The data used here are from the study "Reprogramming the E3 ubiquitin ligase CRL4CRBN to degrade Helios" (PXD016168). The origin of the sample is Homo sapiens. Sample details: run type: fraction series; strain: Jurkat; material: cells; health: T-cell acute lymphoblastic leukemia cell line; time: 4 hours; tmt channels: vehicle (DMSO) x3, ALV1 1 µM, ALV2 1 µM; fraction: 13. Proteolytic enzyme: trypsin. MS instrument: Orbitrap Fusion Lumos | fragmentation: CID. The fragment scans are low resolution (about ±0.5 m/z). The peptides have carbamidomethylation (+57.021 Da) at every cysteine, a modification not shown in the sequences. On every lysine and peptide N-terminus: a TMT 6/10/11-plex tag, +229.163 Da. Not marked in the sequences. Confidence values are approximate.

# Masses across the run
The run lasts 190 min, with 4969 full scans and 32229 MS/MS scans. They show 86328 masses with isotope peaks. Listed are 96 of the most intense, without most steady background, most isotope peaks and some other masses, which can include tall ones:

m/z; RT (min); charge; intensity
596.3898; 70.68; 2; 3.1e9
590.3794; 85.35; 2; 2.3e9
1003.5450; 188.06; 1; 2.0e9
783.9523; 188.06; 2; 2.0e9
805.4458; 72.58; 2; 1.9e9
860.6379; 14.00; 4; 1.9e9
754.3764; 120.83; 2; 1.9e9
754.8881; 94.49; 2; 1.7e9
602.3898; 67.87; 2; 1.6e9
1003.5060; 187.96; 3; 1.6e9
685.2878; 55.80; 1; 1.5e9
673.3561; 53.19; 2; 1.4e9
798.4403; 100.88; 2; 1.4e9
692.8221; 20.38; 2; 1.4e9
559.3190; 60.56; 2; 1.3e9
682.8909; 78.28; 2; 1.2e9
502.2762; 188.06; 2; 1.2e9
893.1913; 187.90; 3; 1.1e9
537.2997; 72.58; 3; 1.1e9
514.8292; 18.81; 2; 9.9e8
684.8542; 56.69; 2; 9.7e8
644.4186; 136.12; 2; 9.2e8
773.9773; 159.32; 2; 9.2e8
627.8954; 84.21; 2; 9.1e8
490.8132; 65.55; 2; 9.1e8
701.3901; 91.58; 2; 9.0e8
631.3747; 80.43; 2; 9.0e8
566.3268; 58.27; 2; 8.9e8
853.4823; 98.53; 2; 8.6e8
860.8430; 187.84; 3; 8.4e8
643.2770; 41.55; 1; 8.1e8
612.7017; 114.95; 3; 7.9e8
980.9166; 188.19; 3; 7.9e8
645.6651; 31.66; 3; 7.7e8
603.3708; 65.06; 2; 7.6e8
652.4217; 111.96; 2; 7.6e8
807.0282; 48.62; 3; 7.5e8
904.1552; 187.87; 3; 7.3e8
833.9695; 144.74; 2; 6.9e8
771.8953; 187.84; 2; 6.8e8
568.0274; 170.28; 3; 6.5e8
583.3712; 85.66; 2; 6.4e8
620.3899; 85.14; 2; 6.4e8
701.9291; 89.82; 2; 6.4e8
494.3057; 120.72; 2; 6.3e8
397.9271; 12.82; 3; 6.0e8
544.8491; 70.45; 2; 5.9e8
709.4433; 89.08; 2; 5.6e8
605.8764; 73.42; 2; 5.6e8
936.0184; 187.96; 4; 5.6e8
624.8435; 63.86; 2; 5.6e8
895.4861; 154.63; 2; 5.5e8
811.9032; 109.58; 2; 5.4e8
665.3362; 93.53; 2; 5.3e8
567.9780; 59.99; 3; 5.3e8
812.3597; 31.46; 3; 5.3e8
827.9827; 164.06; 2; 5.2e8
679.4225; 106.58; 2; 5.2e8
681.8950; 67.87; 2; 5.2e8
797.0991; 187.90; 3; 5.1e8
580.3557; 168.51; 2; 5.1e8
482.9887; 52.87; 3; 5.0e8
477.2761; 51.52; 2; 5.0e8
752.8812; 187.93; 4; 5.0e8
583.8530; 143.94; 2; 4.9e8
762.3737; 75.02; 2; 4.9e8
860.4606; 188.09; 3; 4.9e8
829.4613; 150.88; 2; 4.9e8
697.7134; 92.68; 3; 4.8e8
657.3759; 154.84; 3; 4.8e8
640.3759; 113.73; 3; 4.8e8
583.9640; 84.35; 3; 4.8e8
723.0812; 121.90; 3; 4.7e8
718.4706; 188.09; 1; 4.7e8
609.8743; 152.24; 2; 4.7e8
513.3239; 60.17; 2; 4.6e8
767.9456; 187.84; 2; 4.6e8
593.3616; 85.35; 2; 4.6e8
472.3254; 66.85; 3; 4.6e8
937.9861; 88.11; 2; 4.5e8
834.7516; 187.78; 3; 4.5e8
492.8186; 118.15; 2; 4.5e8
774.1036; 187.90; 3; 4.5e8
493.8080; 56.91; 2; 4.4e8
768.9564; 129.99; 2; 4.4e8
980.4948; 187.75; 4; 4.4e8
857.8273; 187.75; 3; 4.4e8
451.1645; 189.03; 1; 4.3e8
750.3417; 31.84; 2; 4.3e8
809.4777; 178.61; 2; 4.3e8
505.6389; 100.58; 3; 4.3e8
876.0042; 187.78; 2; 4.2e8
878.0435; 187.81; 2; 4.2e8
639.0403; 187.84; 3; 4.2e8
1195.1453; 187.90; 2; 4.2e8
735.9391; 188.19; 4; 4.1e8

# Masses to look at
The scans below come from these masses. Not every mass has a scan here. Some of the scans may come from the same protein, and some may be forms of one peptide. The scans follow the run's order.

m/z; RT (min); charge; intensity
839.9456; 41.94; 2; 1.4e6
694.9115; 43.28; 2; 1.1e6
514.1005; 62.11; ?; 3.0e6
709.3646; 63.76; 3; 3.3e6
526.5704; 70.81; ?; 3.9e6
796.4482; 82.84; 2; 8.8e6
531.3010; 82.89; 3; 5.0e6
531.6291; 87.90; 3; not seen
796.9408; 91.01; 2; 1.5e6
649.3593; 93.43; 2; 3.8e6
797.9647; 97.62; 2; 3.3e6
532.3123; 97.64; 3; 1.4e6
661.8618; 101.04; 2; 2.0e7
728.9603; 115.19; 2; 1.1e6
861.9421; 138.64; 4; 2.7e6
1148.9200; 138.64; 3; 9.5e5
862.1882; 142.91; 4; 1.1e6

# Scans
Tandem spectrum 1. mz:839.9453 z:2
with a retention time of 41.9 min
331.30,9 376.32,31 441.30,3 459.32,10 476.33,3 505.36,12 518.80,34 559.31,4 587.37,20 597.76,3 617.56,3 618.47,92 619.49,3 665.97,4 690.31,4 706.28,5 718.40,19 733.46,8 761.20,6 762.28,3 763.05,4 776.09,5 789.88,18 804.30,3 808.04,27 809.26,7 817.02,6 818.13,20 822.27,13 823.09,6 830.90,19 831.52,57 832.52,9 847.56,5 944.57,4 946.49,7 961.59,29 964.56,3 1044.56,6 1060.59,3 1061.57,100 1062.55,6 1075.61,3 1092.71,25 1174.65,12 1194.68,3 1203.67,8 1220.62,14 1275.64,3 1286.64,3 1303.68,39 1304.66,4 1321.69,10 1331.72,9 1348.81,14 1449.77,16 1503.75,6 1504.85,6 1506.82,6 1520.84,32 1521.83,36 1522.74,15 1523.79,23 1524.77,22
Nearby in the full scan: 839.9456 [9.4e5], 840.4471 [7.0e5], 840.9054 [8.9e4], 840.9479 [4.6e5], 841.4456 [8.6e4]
Top hit: TQQMNNDLEK (99%)
Labelled peaks: 376.32 y1, 505.36 y2, 618.47 y3, 733.46 y4, 847.56 y5, 961.59 y6, 1092.71 y7, 1220.62 y8, 1348.81 y9, 331.30 b1, 459.32 b2, 587.37 b3, 718.40 b4, 832.52 b5, 946.49 b6, 1061.57 b7, 1174.65 b8, 1303.68 b9, 944.57 y6-NH3, 1075.61 y7-NH3, 1203.67 y8-NH3, 1331.72 y9-NH3, 665.97 y9-H2O(2+), 441.30 b2-H2O, 1044.56 b7-NH3, 1286.64 b9-NH3, 559.31 a3, 1275.64 a9, 830.90 prec-H2O(2+), 619.49 y3 M+1, 1062.55 b7 M+1, 1304.66 b9 M+1

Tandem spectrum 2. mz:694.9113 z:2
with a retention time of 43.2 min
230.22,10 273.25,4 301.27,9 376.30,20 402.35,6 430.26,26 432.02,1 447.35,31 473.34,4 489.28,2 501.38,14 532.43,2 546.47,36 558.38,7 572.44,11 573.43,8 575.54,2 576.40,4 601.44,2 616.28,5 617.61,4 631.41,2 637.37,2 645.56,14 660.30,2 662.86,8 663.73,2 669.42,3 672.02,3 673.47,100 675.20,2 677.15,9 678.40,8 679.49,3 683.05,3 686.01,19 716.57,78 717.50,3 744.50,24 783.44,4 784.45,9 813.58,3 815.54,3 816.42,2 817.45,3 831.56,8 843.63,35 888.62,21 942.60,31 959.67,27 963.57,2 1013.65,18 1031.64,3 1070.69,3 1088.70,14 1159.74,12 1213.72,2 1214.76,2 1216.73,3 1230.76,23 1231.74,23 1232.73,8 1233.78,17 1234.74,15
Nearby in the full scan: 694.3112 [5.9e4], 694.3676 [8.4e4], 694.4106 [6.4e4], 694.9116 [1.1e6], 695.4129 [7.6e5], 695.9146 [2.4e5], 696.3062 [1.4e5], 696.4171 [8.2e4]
Top hit: AEAGDAVVAK (90%); alternatively EAAEALGAAK (5%)
Different peptides fit this precursor.
Labelled peaks, assuming the first: 376.30 y1, 447.35 y2, 546.47 y3, 645.56 y4, 716.57 y5, 831.56 y6, 888.62 y7, 959.67 y8, 1088.70 y9, 301.27 b1, 430.26 b2, 501.38 b3, 558.38 b4, 673.47 b5, 744.50 b6, 843.63 b7, 942.60 b8, 1013.65 b9, 813.58 y6-H2O, 1070.69 y9-H2O, 273.25 a1, 402.35 a2, 473.34 a3, 815.54 a7, 686.01 prec-H2O(2+), 717.50 y5 M+1

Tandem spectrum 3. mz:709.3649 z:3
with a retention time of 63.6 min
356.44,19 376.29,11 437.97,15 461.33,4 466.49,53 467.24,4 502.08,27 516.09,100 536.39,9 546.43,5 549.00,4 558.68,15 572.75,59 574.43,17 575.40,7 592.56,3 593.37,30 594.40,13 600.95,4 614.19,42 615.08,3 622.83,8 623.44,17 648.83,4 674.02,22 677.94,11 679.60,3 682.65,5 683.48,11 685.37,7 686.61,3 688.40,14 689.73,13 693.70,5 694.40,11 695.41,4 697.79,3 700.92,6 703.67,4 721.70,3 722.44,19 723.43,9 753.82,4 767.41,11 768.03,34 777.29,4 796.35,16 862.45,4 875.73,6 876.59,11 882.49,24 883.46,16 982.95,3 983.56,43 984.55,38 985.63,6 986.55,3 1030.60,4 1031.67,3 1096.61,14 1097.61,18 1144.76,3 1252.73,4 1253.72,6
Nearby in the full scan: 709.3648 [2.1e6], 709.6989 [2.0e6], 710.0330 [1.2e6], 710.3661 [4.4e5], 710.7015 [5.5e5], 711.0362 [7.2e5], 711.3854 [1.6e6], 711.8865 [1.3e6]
Top hit: SSGIHYGVITCEGCK (99%)
Labelled peaks: 536.39 y2, 593.37 y3, 722.44 y4, 882.49 y5, 983.56 y6, 1096.61 y7, 549.00 y7(2+), 1252.73 y9, 461.33 b3, 574.43 b4, 356.44 b5(2+), 437.97 b6(2+), 466.49 b7(2+), 1030.60 b8, 516.09 b8(2+), 572.75 b9(2+), 622.83 b10(2+), 767.41 b12(2+), 796.35 b13(2+), 614.19 b10-H2O(2+), 546.43 a4, 683.48 a5, 376.29 y1 or a2, 594.40 y3 M+1, 723.43 y4 M+1, 883.46 y5 M+1

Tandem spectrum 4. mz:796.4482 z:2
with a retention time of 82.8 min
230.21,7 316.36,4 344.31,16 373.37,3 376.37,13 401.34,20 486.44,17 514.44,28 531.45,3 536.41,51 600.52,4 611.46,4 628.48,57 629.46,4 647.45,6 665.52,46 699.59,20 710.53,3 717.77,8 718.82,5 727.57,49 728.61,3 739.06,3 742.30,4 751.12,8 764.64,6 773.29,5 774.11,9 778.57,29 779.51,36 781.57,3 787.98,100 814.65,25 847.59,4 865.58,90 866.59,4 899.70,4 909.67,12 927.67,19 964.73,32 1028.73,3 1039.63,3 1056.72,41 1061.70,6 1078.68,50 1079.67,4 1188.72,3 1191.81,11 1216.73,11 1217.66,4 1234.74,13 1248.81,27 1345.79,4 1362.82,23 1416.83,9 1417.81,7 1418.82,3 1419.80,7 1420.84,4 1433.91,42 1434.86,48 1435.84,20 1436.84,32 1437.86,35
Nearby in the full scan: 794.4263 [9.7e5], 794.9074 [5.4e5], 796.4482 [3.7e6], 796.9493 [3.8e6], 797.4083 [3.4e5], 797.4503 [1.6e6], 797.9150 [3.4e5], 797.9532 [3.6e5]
Top hit: NGLNVSIECK (99%)
Labelled peaks: 376.37 y1, 536.41 y2, 665.52 y3, 778.57 y4, 865.58 y5, 964.73 y6, 1078.68 y7, 1191.81 y8, 1248.81 y9, 344.31 b1, 401.34 b2, 514.44 b3, 628.48 b4, 727.57 b5, 814.65 b6, 927.67 b7, 1056.72 b8, 1216.73 b9, 647.45 y3-H2O, 847.59 y5-H2O, 1061.70 y7-NH3, 611.46 b4-NH3, 710.53 b5-NH3, 909.67 b7-H2O, 1039.63 b8-NH3, 316.36 a1, 373.37 a2, 486.44 a3, 600.52 a4, 699.59 a5, 899.70 a7, 1028.73 a8, 1188.72 a9, 629.46 b4 M+1, 728.61 b5 M+1, 866.59 y5 M+1, 1079.67 y7 M+1, 1217.66 b9 M+1

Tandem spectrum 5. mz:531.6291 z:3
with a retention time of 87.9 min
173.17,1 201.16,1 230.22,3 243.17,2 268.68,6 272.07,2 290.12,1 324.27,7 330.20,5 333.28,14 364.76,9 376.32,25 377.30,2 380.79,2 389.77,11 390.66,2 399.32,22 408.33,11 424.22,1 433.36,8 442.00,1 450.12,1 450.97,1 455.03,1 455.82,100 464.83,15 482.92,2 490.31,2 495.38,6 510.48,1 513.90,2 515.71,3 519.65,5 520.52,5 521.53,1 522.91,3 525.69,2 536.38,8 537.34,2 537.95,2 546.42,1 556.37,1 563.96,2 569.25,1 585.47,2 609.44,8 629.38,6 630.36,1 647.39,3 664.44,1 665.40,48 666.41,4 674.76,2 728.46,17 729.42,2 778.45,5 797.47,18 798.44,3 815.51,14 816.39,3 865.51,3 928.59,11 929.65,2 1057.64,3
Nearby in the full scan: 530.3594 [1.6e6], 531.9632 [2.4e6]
Compared with scan 4, this peptide measures about 0.98 Da heavier. The peaks in common include scan 4's y1, y2, y3, y4 and y5.
Top hit: N[Deamidated]GLNVSIECK (75%); alternatively NGLN[Deamidated]VSIECK (20%)
The fragments leave the site open.
Labelled peaks, assuming the first: 376.32 y1, 536.38 y2, 268.68 y2(2+), 665.40 y3, 333.28 y3(2+), 778.45 y4, 389.77 y4(2+), 865.51 y5, 433.36 y5(2+), 629.38 b4, 728.46 b5, 364.76 b5(2+), 815.51 b6, 408.33 b6(2+), 928.59 b7, 464.83 b7(2+), 1057.64 b8, 609.44 b9(2+), 647.39 y3-H2O, 797.47 b6-H2O, 399.32 b6-H2O(2+), 455.82 b7-H2O(2+), 525.69 prec-H2O(3+), 377.30 y1 M+1, 537.34 y2 M+1, 630.36 b4 M+1, 666.41 y3 M+1, 729.42 b5 M+1, 816.39 b6 M+1, 929.65 b7 M+1

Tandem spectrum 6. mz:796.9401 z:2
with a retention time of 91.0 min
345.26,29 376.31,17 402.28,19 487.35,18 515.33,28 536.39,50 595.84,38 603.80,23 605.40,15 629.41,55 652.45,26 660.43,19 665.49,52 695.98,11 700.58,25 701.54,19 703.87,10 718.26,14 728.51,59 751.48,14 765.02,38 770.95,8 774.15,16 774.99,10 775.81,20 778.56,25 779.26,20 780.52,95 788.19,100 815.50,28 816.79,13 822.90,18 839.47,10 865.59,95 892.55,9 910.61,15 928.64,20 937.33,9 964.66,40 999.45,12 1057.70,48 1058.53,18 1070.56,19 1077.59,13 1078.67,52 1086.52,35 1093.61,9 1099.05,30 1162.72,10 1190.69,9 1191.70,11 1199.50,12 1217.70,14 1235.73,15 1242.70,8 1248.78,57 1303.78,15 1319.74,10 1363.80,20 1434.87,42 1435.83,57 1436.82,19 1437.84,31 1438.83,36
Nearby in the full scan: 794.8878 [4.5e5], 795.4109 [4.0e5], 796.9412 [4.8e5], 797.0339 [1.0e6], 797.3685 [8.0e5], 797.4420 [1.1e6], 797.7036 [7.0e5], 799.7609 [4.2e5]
Against scan 4, this peptide measures about 0.98 Da heavier. Shared peaks include that scan's y2, y3, y4, y5, y6, y7, y8 and y9.
Top hit: N[Deamidated]GLNVSIECK (99%)
Labelled peaks: 376.31 y1, 536.39 y2, 665.49 y3, 778.56 y4, 865.59 y5, 964.66 y6, 1078.67 y7, 1191.70 y8, 1248.78 y9, 345.26 b1, 402.28 b2, 515.33 b3, 629.41 b4, 728.51 b5, 815.50 b6, 928.64 b7, 1057.70 b8, 1217.70 b9, 910.61 b7-H2O, 487.35 a3, 788.19 prec-H2O(2+), 1058.53 b8 M+1

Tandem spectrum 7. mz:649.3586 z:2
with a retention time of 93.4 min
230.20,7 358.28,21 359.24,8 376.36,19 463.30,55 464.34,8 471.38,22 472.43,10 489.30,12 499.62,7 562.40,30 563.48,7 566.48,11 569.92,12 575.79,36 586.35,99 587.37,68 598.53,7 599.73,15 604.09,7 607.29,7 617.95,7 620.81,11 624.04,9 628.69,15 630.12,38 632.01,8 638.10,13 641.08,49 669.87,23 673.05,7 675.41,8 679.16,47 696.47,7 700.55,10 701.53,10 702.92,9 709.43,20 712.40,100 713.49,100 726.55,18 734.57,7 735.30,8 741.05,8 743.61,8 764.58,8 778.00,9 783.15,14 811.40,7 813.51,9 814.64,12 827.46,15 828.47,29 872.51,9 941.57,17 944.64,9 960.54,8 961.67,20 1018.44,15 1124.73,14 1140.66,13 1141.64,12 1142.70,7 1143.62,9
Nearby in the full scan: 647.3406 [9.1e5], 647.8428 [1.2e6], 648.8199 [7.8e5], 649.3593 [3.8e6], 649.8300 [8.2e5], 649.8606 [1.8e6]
Top hit: QIN[Deamidated]NIFYR (99%)
Labelled peaks: 712.40 y5, 827.46 y6, 358.28 b1, 471.38 b2, 586.35 b3, 700.55 b4, 813.51 b5, 960.54 b6

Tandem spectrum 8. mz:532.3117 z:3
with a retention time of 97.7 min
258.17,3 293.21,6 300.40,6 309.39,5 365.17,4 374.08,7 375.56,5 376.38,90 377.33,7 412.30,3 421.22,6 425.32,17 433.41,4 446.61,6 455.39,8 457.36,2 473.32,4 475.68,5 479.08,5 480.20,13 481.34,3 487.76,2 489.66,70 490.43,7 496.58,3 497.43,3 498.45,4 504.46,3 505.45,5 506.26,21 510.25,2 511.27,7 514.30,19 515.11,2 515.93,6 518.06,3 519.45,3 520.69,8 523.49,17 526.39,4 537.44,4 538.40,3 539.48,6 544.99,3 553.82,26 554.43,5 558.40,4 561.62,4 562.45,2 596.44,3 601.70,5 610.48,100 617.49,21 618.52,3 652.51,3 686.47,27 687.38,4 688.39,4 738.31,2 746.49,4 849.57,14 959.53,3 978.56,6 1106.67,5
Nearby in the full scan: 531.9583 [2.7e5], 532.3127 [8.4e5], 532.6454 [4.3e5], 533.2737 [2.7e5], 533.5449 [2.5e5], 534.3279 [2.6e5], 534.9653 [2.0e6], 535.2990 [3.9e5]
Top hit: NLTQYEQLK (99%)
Labelled peaks: 376.38 y1, 617.49 y3, 746.49 y4, 455.39 y5(2+), 519.45 y6(2+), 457.36 b2, 558.40 b3, 686.47 b4, 849.57 b5, 425.32 b5(2+), 978.56 b6, 489.66 b6(2+), 1106.67 b7, 553.82 b7(2+), 610.48 b8(2+), 377.33 y1 M+1, 618.52 y3 M+1, 687.38 b4 M+1

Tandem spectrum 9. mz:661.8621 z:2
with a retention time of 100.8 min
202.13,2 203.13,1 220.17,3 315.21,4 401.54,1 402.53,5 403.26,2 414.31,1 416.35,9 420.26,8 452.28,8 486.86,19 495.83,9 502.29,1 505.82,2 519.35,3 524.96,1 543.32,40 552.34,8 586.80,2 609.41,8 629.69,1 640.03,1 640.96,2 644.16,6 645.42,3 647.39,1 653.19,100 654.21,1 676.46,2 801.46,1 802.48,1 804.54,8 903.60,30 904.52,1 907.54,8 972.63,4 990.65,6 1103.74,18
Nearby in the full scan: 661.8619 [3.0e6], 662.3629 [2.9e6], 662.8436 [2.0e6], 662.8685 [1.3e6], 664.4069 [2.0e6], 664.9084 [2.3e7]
Top hit: unknown

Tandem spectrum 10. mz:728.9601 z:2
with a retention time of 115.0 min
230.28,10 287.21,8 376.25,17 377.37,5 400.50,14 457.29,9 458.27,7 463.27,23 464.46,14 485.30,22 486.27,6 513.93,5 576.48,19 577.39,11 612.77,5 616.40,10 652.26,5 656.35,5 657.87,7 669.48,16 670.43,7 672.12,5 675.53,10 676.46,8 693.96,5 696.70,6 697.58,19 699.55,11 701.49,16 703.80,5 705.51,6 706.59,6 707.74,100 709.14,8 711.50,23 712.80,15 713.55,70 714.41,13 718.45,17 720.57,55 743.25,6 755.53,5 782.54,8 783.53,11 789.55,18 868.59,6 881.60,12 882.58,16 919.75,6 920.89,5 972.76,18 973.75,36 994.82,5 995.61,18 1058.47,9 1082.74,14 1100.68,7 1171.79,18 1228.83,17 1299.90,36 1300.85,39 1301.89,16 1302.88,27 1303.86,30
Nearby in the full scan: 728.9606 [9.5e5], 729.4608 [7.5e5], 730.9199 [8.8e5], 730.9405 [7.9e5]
Top hit: GPTPSLVLSK (99%)
Labelled peaks: 376.25 y1, 463.27 y2, 576.48 y3, 675.53 y4, 972.76 y7, 287.21 b1, 485.30 b3, 669.48 b5, 782.54 b6, 881.60 b7, 994.82 b8, 457.29 a3, 377.37 y1 M+1, 486.27 b3 M+1, 670.43 b5 M+1

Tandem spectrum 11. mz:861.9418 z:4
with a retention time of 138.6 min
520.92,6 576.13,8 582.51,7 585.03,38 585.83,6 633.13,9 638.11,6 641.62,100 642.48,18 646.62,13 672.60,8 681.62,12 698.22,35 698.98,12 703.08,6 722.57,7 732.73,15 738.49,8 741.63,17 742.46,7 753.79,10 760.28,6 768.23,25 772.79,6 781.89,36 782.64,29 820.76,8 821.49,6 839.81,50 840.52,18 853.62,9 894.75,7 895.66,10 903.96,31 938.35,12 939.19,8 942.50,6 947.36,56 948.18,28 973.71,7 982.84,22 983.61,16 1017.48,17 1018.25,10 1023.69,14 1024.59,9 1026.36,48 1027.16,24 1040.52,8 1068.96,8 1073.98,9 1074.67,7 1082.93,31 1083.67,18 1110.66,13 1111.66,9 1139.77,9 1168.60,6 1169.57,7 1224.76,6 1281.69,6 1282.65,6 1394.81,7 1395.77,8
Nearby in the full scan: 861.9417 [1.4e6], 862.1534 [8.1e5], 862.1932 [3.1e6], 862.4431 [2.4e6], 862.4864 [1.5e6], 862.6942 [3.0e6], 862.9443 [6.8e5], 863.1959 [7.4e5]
Top hit: YYGQNGQQILSASQDGTLQSFSTVHEK (99%)
Labelled peaks: 582.51 y8(2+), 646.62 y9(2+), 703.08 y10(2+), 753.79 y11(2+), 839.81 y13(2+), 903.96 y14(2+), 947.36 y15(2+), 982.84 y16(2+), 1026.36 y17(2+), 1082.93 y18(2+), 1040.52 b7, 1168.60 b8, 585.03 b8(2+), 1281.69 b9, 641.62 b9(2+), 1394.81 b10, 698.22 b10(2+), 820.76 b13(2+), 938.35 y15-H2O(2+), 973.71 y16-H2O(2+), 1023.69 b7-NH3, 741.63 y4 or b4, 1024.59 b7-NH3 M+1, 1282.65 b9 M+1

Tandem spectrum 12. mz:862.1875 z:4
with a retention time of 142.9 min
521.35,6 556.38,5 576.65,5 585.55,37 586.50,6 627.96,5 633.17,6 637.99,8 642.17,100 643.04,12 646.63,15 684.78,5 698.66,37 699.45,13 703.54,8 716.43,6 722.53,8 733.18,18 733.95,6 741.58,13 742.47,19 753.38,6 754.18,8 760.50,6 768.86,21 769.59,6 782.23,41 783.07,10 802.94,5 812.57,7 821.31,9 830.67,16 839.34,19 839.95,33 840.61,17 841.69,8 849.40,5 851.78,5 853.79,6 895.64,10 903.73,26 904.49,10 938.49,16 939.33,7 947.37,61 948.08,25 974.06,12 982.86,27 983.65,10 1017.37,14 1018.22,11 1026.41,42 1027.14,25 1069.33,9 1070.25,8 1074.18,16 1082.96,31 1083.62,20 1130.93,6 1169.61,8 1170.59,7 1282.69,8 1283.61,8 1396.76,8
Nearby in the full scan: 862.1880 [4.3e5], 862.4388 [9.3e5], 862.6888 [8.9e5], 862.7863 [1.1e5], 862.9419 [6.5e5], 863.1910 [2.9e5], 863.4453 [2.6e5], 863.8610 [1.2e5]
Relative to scan 11, the neutral mass is about 0.98 Da heavier. Shared peaks include that scan's b10(2+), y9(2+), y14(2+), y15(2+), y16(2+), y17(2+) and y18(2+).
Top hit: YYGQN[Deamidated]GQQILSASQDGTLQSFSTVHEK (70%); alternatively YYGQ[Deamidated]NGQQILSASQDGTLQSFSTVHEK (20%)
The fragments leave the site open.
Labelled peaks, assuming the first: 741.58 y4, 646.63 y9(2+), 782.23 y12(2+), 903.73 y14(2+), 947.37 y15(2+), 982.86 y16(2+), 1026.41 y17(2+), 1082.96 y18(2+), 722.53 y18(3+), 556.38 b2, 1169.61 b8, 1282.69 b9, 698.66 b10(2+), 821.31 b13(2+), 830.67 y13-H2O(2+), 1069.33 b18-H2O(2+), 585.55 a3 or b8(2+), 642.17 y3 or b9(2+), 1170.59 b8 M+1

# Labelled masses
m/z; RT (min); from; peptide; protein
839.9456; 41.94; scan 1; TQQMNNDLEK; CCDC88A
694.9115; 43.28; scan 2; AEAGDAVVAK; -
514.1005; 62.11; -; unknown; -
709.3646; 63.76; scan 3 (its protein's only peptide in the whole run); SSGIHYGVITCEGCK; RORA (or a close relative) (rests on one peptide)
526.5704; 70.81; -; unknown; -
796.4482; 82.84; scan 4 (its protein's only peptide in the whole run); NGLNVSIECK; NAA40 (rests on one peptide)
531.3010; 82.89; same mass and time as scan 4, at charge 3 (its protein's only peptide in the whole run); NGLNVSIECK; NAA40 (rests on one peptide)
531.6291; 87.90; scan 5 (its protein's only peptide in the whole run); N[Deamidated]GLNVSIECK (site uncertain); NAA40 (rests on one peptide)
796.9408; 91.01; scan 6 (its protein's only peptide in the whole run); N[Deamidated]GLNVSIECK; NAA40 (rests on one peptide)
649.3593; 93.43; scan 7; QIN[Deamidated]NIFYR; PPP2R5C
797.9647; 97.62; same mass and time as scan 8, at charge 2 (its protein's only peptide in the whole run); NLTQYEQLK; DCP1B (rests on one peptide)
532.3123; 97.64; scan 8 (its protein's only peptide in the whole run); NLTQYEQLK; DCP1B (rests on one peptide)
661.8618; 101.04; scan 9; unknown; -
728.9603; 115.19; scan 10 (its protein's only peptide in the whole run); GPTPSLVLSK; MICALL2 (rests on one peptide)
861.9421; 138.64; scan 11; YYGQNGQQILSASQDGTLQSFSTVHEK; WDR36
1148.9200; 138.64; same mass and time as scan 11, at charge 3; YYGQNGQQILSASQDGTLQSFSTVHEK; WDR36
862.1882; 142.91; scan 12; YYGQN[Deamidated]GQQILSASQDGTLQSFSTVHEK (site uncertain); WDR36